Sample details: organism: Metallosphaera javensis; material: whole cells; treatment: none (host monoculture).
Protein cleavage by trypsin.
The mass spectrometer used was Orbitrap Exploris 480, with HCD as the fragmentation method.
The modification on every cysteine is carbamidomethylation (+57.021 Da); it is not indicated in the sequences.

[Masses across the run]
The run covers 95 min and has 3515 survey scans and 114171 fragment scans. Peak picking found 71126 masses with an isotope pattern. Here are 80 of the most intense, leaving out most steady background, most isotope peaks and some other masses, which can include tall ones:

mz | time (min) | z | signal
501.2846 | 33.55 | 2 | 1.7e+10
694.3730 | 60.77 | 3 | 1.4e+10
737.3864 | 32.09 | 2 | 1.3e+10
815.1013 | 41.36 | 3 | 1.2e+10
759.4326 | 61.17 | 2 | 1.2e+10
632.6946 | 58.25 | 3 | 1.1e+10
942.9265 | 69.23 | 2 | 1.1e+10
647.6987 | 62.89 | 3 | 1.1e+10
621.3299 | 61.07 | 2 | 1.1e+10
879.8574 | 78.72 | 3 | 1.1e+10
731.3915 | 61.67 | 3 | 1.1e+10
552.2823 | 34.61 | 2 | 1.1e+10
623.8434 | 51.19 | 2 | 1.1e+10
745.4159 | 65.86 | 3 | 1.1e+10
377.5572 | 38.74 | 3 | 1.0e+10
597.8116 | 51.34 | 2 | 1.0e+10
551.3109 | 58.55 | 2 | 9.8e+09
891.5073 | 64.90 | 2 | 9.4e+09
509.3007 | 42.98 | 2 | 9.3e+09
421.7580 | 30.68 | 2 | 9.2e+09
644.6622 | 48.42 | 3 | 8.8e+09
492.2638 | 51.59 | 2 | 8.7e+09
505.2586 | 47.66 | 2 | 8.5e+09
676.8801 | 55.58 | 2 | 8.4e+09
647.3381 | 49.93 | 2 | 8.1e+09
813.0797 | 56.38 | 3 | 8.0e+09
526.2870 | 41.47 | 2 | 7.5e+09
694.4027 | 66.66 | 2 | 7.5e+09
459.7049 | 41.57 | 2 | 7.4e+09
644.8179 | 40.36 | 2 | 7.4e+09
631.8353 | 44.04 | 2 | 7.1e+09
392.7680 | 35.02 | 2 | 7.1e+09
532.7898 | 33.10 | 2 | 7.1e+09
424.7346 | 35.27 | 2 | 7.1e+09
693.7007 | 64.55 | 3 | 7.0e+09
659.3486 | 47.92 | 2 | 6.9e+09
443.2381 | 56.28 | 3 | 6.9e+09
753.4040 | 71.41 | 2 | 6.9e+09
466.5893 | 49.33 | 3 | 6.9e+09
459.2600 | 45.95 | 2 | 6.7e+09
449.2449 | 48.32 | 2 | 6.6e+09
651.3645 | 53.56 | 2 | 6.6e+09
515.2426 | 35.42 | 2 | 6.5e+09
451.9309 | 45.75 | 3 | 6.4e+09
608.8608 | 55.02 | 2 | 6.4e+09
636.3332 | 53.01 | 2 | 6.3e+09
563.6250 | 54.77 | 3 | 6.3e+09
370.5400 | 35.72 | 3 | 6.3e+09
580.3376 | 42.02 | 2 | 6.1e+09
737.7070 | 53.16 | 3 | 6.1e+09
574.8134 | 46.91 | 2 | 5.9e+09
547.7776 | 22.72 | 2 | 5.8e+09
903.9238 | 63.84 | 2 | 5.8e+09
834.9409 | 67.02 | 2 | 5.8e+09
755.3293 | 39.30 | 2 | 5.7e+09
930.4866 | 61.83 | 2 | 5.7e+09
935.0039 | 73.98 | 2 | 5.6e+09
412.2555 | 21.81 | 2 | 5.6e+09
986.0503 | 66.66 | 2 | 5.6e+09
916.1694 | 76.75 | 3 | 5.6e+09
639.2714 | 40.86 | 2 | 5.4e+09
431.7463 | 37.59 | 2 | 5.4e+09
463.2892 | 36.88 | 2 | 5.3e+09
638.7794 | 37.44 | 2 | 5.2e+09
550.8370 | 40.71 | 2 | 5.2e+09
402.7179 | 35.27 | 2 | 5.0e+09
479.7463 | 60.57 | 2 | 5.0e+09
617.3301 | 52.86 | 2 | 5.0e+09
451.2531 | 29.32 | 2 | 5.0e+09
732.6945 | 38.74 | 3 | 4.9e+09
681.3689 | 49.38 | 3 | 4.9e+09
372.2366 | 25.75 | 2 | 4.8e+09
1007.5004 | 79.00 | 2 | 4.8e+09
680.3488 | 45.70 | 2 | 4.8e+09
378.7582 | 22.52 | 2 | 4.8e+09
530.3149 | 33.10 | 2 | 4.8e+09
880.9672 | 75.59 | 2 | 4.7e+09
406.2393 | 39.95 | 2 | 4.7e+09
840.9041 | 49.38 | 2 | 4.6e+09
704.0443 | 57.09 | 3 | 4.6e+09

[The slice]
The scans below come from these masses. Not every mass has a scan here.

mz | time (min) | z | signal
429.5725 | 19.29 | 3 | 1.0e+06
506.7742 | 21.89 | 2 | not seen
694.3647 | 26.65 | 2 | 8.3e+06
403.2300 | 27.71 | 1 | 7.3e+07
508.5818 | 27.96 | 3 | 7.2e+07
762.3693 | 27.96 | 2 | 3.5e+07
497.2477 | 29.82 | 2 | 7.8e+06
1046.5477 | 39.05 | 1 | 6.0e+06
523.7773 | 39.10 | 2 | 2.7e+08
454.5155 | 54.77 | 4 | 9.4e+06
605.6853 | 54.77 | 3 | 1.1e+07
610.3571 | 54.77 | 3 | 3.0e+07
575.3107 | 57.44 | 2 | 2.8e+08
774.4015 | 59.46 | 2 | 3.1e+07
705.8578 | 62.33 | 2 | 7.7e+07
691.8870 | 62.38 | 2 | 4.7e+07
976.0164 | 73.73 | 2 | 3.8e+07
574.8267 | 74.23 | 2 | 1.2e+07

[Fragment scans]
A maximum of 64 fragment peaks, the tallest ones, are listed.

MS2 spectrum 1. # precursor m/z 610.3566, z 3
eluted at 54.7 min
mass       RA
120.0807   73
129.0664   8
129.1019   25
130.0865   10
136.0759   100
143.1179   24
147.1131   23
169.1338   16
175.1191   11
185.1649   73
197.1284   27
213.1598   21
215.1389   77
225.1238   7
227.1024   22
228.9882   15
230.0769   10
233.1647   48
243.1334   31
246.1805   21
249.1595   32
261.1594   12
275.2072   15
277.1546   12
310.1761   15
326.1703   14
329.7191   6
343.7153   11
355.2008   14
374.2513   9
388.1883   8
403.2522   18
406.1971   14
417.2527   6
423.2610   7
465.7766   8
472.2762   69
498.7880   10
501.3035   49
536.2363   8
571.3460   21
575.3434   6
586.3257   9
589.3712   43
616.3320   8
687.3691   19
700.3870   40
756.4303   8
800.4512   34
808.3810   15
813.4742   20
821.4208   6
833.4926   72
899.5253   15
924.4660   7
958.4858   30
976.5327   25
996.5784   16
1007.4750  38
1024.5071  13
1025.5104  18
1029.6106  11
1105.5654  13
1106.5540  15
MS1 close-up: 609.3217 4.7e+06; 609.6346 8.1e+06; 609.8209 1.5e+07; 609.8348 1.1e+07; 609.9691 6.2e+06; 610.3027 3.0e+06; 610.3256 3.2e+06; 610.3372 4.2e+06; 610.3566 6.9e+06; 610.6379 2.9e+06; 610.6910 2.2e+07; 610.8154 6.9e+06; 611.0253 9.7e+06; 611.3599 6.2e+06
Peak labels:
y1 +K	147.1131
y2 +K	275.2072
y4 +PE	501.3035
y5 +D	616.3320
y6 +A	687.3691
y7 +I	800.4512
y8 +V	899.5253
y9 +P	996.5784
y9^2	498.7880
b5	589.3712
b6^2 +P	343.7153
b7 +F	833.4926
b7^2	417.2527
b8^2 +P	465.7766
b9 +V	1029.6106
y1-H2O	129.1019
y1-NH3	130.0865
internal PEK	355.2008
F immonium	120.0807
Y immonium	136.0759
Best match: YGLK[Methyl]IPFPVIADPEKK [fair, 80%]

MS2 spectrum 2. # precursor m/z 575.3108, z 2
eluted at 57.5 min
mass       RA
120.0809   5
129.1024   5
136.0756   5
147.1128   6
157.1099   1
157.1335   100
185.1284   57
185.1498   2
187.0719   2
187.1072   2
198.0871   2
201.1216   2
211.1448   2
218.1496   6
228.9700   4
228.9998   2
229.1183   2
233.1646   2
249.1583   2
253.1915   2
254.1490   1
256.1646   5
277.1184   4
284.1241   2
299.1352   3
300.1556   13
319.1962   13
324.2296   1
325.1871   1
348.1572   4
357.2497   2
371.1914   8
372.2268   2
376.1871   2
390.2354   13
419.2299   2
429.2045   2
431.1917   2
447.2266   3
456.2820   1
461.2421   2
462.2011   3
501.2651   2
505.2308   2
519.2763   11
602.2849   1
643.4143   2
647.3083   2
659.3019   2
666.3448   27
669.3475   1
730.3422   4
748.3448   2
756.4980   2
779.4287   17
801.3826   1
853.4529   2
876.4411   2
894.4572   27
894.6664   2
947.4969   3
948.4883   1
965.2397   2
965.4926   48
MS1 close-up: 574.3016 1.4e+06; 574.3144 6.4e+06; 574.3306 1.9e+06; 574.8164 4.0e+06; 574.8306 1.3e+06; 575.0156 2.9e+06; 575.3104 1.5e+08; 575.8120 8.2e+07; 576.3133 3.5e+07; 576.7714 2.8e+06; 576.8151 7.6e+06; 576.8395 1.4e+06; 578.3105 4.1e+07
Peak labels:
y1 +K	147.1128
y2 +A	218.1496
y3 +T	319.1962
y4 +A	390.2354
y5 +E	519.2763
y6 +F	666.3448
y7 +L	779.4287
y8 +D	894.4572
y9 +A	965.4926
b2 +AL	185.1284
b3 +A	256.1646
b4 +D	371.1914
y1-H2O	129.1024
y2-NH3	201.1216
y4-H2O	372.2268
y5-H2O	501.2651
y8-H2O	876.4411
a2	157.1335
internal AD	187.0719
internal DL	229.1183
internal FE	277.1184
internal LAD	300.1556
internal FEA	348.1572
internal DLF	376.1871
internal ADLF	447.2266
internal LFEA	461.2421
internal DLFE	505.2308
F immonium	120.0809
Best match: ALADLFEATAK [firm, 99%]

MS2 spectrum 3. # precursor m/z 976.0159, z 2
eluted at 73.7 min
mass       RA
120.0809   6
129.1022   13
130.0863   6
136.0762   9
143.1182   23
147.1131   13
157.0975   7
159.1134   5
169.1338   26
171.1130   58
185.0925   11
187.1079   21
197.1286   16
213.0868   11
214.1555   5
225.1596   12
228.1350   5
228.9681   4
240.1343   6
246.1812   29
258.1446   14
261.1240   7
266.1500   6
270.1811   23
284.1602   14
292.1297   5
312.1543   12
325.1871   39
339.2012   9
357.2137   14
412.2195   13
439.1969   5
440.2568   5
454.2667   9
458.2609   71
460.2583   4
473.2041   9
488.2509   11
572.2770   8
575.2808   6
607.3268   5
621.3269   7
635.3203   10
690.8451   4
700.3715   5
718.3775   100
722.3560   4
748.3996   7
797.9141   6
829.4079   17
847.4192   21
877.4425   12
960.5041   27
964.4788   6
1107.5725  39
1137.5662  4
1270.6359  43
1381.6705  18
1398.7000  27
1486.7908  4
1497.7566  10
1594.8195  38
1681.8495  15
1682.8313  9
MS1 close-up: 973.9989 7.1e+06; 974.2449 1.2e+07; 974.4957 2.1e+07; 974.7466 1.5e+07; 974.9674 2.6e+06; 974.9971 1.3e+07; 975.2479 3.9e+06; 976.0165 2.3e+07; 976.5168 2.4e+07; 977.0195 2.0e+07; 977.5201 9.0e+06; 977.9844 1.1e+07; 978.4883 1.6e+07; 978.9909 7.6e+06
Peak labels:
y1 +K	147.1131
y2 +V	246.1812
y4 +PD	458.2609
y5 +Y	621.3269
y6 +P	718.3775
y7 +E	847.4192
y8 +L	960.5041
y9 +F	1107.5725
y10 +Y	1270.6359
y11 +Q	1398.7000
y12 +V	1497.7566
y13 +P	1594.8195
y13^2	797.9141
y14 +S	1681.8495
b2 +VA	171.1130
b3 +V	270.1811
b4 +S	357.2137
b5 +P	454.2667
y1-H2O	129.1022
y1-NH3	130.0863
y6-H2O	700.3715
y7-H2O	829.4079
y11-NH3	1381.6705
y11-H2O^2	690.8451
b4-H2O	339.2012
a2	143.1182
internal SP-CO	157.0975
internal VS-CO	159.1134
internal PV-CO	169.1338
internal SP	185.0925
internal VS	187.1079
internal PV	197.1286
internal PD	213.0868
internal VQ	228.1350
internal AVS-H2O	240.1343
internal AVS	258.1446
internal PY	261.1240
internal VSP-H2O	266.1500
internal VSP	284.1602
internal QY	292.1297
internal PDV	312.1543
internal PVQ	325.1871
internal SPVQ	412.2195
internal QYF	439.1969
internal PYPD	473.2041
internal PVQY	488.2509
internal PVQYF	635.3203
internal PVQYFL	748.3996
F immonium	120.0809
Y immonium	136.0762
Best match: VAVSPVQYFLEPYPDVK [firm, 99%]

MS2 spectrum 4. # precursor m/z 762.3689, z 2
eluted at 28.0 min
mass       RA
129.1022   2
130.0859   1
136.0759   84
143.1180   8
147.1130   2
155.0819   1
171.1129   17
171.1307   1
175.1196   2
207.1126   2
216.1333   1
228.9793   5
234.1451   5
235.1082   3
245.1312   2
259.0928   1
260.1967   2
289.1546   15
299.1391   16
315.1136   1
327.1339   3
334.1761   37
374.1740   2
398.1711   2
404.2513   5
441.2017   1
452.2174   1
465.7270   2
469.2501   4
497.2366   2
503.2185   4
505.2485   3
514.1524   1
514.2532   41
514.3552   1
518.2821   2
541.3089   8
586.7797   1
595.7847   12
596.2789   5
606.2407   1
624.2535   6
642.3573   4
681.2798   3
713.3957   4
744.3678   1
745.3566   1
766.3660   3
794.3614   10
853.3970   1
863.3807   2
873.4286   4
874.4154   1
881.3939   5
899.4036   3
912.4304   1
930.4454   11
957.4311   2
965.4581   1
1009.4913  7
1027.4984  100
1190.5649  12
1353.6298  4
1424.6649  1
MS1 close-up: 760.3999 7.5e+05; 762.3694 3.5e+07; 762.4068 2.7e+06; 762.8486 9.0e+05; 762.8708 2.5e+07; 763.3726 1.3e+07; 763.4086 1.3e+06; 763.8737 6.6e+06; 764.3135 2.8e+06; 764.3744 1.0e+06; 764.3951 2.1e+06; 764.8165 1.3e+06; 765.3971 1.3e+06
Peak labels:
y1 +K	147.1130
y2 +S	234.1451
y4 +GL	404.2513
y5 +H	541.3089
y6 +T	642.3573
y7 +A	713.3957
y8 +C	873.4286
y9 +G	930.4454
y9^2	465.7270
y10 +P	1027.4984
y10^2	514.2532
y11 +Y	1190.5649
y11^2	595.7847
y12 +Y	1353.6298
y13 +A	1424.6649
b2 +VA	171.1129
b3 +Y	334.1761
b4 +Y	497.2366
y1-H2O	129.1022
y1-NH3	130.0859
y2-H2O	216.1333
y9-H2O	912.4304
y10-H2O	1009.4913
y10-H2O^2	505.2485
y11-H2O^2	586.7797
a2	143.1180
internal PG	155.0819
internal AY-CO	207.1126
internal AY	235.1082
internal YY-CO	299.1391
internal PGC	315.1136
internal YY	327.1339
internal AYY	398.1711
internal PGCATH	624.2535
Y immonium	136.0759
Best match: VAYYPGCATHGLSK [firm, 99%]

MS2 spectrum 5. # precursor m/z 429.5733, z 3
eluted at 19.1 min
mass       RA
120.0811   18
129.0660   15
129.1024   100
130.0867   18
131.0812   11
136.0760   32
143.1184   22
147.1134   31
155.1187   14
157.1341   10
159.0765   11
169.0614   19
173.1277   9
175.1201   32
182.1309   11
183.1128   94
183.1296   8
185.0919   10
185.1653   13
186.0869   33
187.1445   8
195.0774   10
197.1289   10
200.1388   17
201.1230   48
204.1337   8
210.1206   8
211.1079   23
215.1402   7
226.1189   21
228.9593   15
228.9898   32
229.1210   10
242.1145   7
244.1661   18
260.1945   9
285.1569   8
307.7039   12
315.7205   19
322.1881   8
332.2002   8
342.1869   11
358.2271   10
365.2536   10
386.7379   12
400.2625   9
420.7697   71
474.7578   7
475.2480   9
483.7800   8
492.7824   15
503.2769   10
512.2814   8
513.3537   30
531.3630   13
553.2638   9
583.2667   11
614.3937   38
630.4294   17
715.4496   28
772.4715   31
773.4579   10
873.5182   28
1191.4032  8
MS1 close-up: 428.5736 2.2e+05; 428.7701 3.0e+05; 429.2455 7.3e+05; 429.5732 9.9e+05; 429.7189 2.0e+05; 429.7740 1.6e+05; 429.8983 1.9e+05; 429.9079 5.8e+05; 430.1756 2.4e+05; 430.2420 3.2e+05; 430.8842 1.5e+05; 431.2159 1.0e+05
Peak labels: no ion series assigned
Best match: unassigned
Seems to contain ions of: QVGQTGTTIRPK/3 at m/z 429.25, with y1 147.1134, y2 244.1661, b3 285.1569, y4 513.3537, y5 614.3937, y6 715.4496, y7 772.4715, y8 873.5182

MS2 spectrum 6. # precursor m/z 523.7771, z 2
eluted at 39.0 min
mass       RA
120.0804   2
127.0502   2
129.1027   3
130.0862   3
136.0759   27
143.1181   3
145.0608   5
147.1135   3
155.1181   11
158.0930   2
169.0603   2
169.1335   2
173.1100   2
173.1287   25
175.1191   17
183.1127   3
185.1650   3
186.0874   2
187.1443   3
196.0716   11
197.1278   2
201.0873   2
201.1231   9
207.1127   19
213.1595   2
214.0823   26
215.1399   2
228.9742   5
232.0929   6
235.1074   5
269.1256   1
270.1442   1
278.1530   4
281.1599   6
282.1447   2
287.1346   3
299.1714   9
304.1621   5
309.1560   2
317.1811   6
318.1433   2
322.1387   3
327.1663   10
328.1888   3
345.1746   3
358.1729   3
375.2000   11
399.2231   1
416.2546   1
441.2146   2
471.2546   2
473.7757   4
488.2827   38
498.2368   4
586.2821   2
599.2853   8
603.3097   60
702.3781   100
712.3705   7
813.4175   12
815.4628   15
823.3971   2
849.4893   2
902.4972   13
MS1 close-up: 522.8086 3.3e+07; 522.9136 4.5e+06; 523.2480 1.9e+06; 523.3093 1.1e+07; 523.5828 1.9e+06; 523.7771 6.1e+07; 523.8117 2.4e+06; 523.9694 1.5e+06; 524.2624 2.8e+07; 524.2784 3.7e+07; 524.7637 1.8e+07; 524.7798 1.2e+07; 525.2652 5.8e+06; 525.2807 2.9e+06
Peak labels:
y1 +R	175.1191
y2 +E	304.1621
y3 +A	375.2000
y4 +L	488.2827
y5 +D	603.3097
y6 +V	702.3781
y7 +I	815.4628
y8 +S	902.4972
b2 +GS	145.0608
b3 +S	232.0929
b4 +I	345.1746
y1-NH3	158.0930
y2-NH3	287.1346
y3-NH3	358.1729
y4-NH3	471.2546
y5-NH3	586.2821
b2-H2O	127.0502
b3-H2O	214.0823
b4-H2O	327.1663
a4	317.1811
internal SI-CO	173.1287
internal SI-H2O	183.1127
internal IV-CO	185.1650
internal AE	201.0873
internal SI	201.1231
internal IV	213.1595
internal IVD	328.1888
internal VDLA	399.2231
Best match: GSSIVDLAER [firm, 99%]
Probably mixed in: AYTLTGYMK/2 at m/z 524.26, with y1 147.1135, b2 235.1074, y2 278.1530, y3 441.2146, y4 498.2368, y5 599.2853, y6 712.3705, y7 813.4175

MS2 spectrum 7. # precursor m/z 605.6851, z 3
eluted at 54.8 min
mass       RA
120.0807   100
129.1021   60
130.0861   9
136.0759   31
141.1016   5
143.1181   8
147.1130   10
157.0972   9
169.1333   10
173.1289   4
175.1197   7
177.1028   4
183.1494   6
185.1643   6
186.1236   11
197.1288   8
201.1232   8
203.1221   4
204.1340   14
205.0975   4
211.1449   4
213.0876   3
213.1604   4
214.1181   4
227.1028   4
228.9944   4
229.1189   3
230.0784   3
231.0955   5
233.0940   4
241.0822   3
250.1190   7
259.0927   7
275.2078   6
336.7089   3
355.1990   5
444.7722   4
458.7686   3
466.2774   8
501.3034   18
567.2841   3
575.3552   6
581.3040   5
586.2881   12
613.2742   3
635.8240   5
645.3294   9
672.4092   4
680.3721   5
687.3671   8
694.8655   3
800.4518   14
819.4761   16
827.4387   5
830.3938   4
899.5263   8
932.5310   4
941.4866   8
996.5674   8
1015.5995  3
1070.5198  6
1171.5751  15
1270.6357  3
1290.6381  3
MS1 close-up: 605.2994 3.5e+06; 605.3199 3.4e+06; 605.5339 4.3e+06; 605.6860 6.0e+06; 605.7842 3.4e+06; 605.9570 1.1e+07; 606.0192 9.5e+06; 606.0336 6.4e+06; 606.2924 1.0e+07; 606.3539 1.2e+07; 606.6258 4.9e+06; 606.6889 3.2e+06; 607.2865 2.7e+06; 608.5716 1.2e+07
Peak labels:
y1 +K	147.1130
y2 +K	275.2078
y4 +PE	501.3034
y6 +AD	687.3671
y7 +I	800.4518
y8 +V	899.5263
y9 +P	996.5674
b5	575.3552
b6 +P	672.4092
b6^2	336.7089
b7 +F	819.4761
b8^2 +P	458.7686
b9 +V	1015.5995
y1-H2O	129.1021
y1-NH3	130.0861
internal PV-CO	169.1333
internal IP-CO	183.1494
internal VI-CO	185.1643
internal PV	197.1288
internal IP	211.1449
internal DP	213.0876
internal VI	213.1604
internal PE	227.1028
internal PEK	355.1990
F immonium	120.0807
Y immonium	136.0759
Best match: YGLKIPFPVIADPEKK [firm, 99%]

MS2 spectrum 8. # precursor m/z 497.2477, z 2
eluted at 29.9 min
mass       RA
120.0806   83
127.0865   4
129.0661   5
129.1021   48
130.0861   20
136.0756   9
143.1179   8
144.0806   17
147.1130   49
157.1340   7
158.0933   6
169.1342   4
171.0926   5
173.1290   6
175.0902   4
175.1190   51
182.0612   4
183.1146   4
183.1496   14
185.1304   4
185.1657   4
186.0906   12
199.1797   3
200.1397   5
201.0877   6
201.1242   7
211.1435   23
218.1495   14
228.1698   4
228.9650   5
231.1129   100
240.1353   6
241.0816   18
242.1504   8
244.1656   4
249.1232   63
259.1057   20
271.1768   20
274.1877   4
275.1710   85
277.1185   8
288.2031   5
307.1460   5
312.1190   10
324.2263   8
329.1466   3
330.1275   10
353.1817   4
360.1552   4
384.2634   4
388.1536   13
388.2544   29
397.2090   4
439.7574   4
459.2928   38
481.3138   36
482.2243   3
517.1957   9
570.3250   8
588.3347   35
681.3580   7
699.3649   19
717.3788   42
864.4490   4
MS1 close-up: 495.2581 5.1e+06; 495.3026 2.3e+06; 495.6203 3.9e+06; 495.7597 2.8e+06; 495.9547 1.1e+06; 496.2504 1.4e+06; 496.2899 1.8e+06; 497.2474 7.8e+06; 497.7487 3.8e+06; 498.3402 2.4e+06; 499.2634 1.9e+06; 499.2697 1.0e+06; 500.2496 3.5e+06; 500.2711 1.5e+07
Peak labels:
y1 +K	147.1130
y2 +A	218.1495
y3 +G	275.1710
y4 +I	388.2544
y5 +A	459.2928
y6 +E	588.3347
y7 +E	717.3788
y8 +F	864.4490
b2 +EF	277.1185
y1-H2O	129.1021
y1-NH3	130.0861
y2-H2O	200.1397
y2-NH3	201.1242
y6-H2O	570.3250
y7-H2O	699.3649
b2-H2O	259.1057
b3-H2O	388.1536
b4-H2O	517.1957
a2	249.1232
internal GA	129.0661
internal AI-CO	157.1340
internal AI	185.1304
internal EA	201.0877
internal AIG	242.1504
internal EEA-H2O	312.1190
internal EEA	330.1275
F immonium	120.0806
Best match: EFEEAIGAK [firm, 99%]

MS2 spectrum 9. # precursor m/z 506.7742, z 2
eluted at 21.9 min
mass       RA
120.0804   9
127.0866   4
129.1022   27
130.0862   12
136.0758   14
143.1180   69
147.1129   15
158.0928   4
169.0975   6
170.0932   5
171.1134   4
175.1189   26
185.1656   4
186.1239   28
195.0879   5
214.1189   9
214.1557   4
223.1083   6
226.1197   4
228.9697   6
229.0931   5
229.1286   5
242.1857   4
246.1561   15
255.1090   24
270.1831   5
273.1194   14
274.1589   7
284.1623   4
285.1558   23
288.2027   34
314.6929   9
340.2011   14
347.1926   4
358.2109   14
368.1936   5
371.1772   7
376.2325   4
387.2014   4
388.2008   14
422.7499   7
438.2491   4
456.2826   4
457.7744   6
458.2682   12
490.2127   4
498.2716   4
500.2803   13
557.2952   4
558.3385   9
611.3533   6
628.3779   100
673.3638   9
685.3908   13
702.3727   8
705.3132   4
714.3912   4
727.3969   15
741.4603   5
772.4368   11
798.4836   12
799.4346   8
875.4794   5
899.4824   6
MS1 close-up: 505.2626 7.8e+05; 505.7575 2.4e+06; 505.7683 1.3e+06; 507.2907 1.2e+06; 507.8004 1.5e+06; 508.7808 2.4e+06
Peak labels:
y1 +K	147.1129
y3 +AE	347.1926
y6 +PQL	685.3908
y7 +N	799.4346
b2 +NV	214.1189
y1-H2O	129.1022
y1-NH3	130.0862
a2	186.1239
Best match: NVNPQLAEK [good, 90%]
Probably mixed in: GGTGIPLRDK/2 at m/z 507.29, with b4 273.1194, y5 628.3779, y6 741.4603, y7 798.4836

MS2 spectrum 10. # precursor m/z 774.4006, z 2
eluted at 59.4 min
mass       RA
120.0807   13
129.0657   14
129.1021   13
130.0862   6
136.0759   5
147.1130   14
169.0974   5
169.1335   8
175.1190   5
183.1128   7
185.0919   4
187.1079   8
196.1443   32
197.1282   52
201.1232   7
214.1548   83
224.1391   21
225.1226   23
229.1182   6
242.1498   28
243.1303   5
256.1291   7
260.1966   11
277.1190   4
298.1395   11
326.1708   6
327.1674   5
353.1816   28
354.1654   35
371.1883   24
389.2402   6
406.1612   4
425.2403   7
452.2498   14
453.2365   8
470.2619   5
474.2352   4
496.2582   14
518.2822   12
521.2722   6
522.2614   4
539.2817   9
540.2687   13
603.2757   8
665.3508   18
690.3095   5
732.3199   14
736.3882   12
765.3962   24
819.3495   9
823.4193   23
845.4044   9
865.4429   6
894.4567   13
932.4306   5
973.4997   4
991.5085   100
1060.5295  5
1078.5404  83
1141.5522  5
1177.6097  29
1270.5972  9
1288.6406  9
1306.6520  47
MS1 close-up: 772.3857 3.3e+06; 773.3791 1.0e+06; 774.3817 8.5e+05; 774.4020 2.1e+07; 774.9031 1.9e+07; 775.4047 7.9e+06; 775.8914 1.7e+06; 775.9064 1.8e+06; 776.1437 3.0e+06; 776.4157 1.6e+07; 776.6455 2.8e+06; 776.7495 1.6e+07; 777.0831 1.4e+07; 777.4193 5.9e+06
Peak labels:
y1 +K	147.1130
y2 +L	260.1966
y3 +E	389.2402
y4 +E	518.2822
y5 +F	665.3508
y6 +A	736.3882
y7 +S	823.4193
y8 +A	894.4567
y9 +P	991.5085
y9^2	496.2582
y10 +S	1078.5404
y11 +V	1177.6097
y12 +E	1306.6520
b2 +QI	242.1498
b3 +E	371.1883
b4 +V	470.2619
y1-H2O	129.1021
y1-NH3	130.0862
y9-H2O	973.4997
y10-H2O	1060.5295
y12-H2O	1288.6406
b2-H2O	224.1391
b2-NH3	225.1226
b3-H2O	353.1816
b3-NH3	354.1654
b4-H2O	452.2498
b4-NH3	453.2365
b5-H2O	539.2817
b5-NH3	540.2687
b9-H2O	865.4429
b11-H2O	1141.5522
b12-H2O	1270.5972
a2	214.1548
prec-H2O^2	765.3962
internal PA	169.0974
internal SP	185.0919
internal VS	187.1079
internal EV-CO	201.1232
internal EV	229.1182
internal SPA	256.1291
internal FE	277.1190
internal PASA	327.1674
internal FEE	406.1612
internal PASAF	474.2352
internal PASAFE	603.2757
F immonium	120.0807
Best match: QIEVSPASAFEELK [firm, 99%]

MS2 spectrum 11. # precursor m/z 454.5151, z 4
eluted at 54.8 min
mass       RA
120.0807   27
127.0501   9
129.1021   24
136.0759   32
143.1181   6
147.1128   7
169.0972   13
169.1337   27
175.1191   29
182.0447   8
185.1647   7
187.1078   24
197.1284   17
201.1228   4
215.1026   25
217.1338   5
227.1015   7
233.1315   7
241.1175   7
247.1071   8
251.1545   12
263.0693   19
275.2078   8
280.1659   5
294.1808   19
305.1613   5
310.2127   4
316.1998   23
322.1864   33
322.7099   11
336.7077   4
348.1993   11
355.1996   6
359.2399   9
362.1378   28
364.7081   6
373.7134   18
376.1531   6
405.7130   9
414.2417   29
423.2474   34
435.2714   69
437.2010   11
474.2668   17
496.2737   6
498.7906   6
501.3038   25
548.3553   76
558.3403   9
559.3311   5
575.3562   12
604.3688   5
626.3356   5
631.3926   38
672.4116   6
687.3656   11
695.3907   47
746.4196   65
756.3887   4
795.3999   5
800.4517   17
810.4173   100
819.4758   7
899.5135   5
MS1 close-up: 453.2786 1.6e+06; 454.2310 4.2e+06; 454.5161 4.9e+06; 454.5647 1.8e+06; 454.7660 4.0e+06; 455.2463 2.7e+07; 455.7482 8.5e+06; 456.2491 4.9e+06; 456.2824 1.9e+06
Same neutral mass as scan 7, at another charge and at about the same time. Shared peaks include scan 7's b6^2, b7, y1, y2, y4, y6, y7 and y8.
Peak labels:
y1 +K	147.1128
y2 +K	275.2078
y4 +PE	501.3038
y4^2	251.1545
y6 +AD	687.3656
y7 +I	800.4517
y8 +V	899.5135
y9^2 +P	498.7906
b5	575.3562
b6 +P	672.4116
b6^2	336.7077
b7 +F	819.4758
y1-H2O	129.1021
F immonium	120.0807
Y immonium	136.0759
Best match: YGLKIPFPVIADPEKK [firm, 99%]
Probably mixed in: VDM[Oxidation]IIFR/2 at m/z 455.25, with y1 175.1191, b2 215.1026, y2 322.1864, b3 362.1378, y3 435.2714, y4 548.3553, y5 695.3907, y6 810.4173

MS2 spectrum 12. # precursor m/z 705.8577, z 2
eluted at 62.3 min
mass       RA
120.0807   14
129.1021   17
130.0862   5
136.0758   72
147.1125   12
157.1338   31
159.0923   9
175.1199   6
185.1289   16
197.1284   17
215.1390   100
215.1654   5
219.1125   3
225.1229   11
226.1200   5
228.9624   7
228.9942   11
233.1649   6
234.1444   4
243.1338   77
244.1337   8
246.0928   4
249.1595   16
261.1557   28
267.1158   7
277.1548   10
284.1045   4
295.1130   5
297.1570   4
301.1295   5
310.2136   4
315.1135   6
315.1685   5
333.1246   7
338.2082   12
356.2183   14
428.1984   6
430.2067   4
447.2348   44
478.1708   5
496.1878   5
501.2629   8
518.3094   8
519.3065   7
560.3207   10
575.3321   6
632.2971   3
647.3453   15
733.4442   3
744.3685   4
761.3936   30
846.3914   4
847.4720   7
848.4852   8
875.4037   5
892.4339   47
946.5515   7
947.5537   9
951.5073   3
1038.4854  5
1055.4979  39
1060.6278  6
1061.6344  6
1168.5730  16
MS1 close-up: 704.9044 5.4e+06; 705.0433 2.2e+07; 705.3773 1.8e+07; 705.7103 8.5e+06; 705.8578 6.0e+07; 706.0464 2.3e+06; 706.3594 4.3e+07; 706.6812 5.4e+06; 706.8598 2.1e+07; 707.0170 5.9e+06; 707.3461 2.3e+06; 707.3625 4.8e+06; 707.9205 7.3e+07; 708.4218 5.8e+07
Peak labels:
y1 +K	147.1125
y2 +N	261.1557
y3 +W	447.2348
y4 +I	560.3207
y5 +S	647.3453
y6 +N	761.3936
y8 +FM[Oxidation]	1055.4979
y9 +L	1168.5730
b2 +EL	243.1338
b3 +L	356.2183
y1-H2O	129.1021
y1-NH3	130.0862
y3-NH3	430.2067
y6-NH3	744.3685
b2-H2O	225.1229
b3-H2O	338.2082
a2	215.1390
internal FM[Oxidation]-CO	267.1158
internal FM[Oxidation]	295.1130
internal NSI-H2O	297.1570
internal WN	301.1295
internal NSI	315.1685
internal FM[Oxidation]NS	496.1878
F immonium	120.0807
W immonium	159.0923
Best match: ELLFM[Oxidation]NSIWNK [firm, 99%]

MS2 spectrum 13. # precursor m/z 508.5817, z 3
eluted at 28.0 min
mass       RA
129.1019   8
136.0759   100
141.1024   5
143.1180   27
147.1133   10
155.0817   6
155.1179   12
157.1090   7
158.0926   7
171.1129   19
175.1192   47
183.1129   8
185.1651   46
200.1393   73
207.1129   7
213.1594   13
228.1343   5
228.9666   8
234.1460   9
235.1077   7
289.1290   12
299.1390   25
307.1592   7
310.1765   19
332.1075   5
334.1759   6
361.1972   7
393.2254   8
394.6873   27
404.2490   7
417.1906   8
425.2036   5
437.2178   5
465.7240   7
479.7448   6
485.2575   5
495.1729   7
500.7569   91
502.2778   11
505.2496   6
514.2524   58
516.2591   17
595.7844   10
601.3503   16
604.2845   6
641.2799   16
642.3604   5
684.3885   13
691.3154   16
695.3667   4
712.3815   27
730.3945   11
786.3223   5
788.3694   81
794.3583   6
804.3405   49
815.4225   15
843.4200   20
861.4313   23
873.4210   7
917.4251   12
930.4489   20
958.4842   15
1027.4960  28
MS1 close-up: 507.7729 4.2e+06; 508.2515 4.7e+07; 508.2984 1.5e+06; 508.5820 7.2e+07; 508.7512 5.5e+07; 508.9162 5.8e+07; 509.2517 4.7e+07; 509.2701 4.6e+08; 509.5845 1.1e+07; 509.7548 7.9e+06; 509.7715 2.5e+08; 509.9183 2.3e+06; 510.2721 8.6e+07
The same neutral mass as scan 4, in a different charge state and at about the same time. Recurring here: scan 4's y4, y6, y8, y9, y9^2, y10, y10^2 and y11^2.
Peak labels:
y1 +K	147.1133
y2 +S	234.1460
y4 +GL	404.2490
y6 +TH	642.3604
y8 +CA	873.4210
y8^2	437.2178
y9 +G	930.4489
y9^2	465.7240
y10 +P	1027.4960
y10^2	514.2524
y11^2 +Y	595.7844
b2 +VA	171.1129
b3 +Y	334.1759
y1-H2O	129.1019
y10-H2O^2	505.2496
a2	143.1180
Y immonium	136.0759
Best match: VAYYPGCATHGLSK [firm, 99%]
Probably mixed in: RMEVPVMR/2 at m/z 509.27, with y1 175.1192, b3 417.1906, y4 502.2778, b4 516.2591, y5 601.3503, b6 712.3815, y6 730.3945, b7 843.4200, y7 861.4313

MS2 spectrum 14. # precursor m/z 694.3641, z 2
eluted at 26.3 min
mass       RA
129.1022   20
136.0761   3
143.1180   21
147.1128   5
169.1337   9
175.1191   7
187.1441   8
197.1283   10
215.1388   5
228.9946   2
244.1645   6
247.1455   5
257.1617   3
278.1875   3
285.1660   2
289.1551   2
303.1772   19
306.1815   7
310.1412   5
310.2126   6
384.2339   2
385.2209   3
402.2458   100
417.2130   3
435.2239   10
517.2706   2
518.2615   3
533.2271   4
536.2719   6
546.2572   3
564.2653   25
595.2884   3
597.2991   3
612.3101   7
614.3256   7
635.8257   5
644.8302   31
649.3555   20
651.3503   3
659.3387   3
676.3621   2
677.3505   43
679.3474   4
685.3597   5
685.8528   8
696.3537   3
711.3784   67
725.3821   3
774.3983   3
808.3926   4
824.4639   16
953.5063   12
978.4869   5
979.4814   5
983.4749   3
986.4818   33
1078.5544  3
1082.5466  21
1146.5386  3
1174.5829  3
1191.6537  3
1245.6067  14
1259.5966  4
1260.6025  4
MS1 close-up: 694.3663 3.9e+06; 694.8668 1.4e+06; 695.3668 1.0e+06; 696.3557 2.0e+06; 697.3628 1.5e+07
Peak labels: no ion series assigned
Best match: unidentified

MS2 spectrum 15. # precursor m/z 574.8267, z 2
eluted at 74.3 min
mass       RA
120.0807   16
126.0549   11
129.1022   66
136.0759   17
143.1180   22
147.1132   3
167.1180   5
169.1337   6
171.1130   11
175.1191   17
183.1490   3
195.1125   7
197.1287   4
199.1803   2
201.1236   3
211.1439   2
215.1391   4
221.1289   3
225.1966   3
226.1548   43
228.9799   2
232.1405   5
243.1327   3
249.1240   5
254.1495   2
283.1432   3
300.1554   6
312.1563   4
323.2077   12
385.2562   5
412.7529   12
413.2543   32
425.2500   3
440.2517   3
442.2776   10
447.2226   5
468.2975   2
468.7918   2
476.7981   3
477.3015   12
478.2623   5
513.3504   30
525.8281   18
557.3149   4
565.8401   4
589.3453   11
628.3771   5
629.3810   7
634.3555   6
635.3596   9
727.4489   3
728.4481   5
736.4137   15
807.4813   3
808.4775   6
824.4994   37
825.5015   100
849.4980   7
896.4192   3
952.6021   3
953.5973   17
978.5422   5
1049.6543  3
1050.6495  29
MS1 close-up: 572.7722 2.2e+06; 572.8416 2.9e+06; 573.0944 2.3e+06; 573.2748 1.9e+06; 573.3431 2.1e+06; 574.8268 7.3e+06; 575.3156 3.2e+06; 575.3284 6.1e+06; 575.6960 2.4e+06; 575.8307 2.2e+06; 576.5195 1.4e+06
Peak labels:
y1 +R	175.1191
y2 +G	232.1405
y4 +PL	442.2776
y5 +F	589.3453
y6 +F	736.4137
y7 +L	849.4980
y7^2	425.2500
y8 +E	978.5422
b2 +GI	171.1130
b3 +E	300.1554
a2	143.1180
F immonium	120.0807
Best match: GIELFFPLGR [firm, 99%]

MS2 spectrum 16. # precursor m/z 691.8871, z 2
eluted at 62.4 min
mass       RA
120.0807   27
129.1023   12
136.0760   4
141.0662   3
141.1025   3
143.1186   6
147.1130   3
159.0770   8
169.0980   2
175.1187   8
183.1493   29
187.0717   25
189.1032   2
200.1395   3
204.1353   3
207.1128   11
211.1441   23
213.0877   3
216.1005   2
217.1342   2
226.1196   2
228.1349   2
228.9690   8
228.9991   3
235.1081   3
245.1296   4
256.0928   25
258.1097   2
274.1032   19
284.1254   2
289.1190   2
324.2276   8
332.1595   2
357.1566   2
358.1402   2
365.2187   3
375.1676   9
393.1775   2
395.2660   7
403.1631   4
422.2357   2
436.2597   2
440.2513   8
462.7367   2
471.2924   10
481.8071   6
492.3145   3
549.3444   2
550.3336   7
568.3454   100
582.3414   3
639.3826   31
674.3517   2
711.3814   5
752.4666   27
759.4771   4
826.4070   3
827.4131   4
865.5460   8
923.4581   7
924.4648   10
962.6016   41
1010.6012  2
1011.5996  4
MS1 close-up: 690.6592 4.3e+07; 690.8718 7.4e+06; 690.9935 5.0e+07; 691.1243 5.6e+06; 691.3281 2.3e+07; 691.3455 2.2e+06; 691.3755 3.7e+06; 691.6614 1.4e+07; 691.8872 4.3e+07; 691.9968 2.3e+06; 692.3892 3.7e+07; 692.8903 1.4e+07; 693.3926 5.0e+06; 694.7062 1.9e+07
Peak labels:
y1 +K	147.1130
y2 +G	204.1353
y5 +PGL	471.2924
y6 +P	568.3454
y7 +A	639.3826
y8 +I	752.4666
y9 +I	865.5460
y10 +P	962.6016
y10^2	481.8071
b2 +GE	187.0717
b3 +S	274.1032
y1-H2O	129.1023
b3-H2O	256.0928
b4-H2O	403.1631
a2	159.0770
internal AP-CO	141.1025
internal AP	169.0980
internal PI-CO	183.1493
internal SF-CO	207.1128
internal PI	211.1441
internal FP-CO	217.1342
internal GLG	228.1349
internal SF	235.1081
internal FP	245.1296
internal PII	324.2276
internal SFP	332.1595
internal PPGL	365.2187
internal PIIA	395.2660
internal PIIAP	492.3145
F immonium	120.0807
Best match: GESFPIIAPPGLGK [firm, 99%]

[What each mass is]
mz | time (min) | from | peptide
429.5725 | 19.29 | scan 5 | not assigned
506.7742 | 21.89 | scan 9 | NVNPQLAEK
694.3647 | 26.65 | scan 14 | not assigned
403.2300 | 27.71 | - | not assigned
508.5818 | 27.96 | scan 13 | VAYYPGCATHGLSK
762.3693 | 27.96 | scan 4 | VAYYPGCATHGLSK
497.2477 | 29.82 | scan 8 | EFEEAIGAK
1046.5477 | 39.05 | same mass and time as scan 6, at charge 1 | GSSIVDLAER
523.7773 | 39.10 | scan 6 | GSSIVDLAER
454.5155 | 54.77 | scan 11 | YGLKIPFPVIADPEKK
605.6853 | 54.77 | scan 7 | YGLKIPFPVIADPEKK
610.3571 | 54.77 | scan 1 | YGLK[Methyl]IPFPVIADPEKK (uncertain)
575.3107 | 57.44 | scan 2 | ALADLFEATAK
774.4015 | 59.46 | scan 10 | QIEVSPASAFEELK
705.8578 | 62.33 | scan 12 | ELLFM[Oxidation]NSIWNK
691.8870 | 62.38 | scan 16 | GESFPIIAPPGLGK
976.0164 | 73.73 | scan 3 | VAVSPVQYFLEPYPDVK
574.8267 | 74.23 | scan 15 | GIELFFPLGR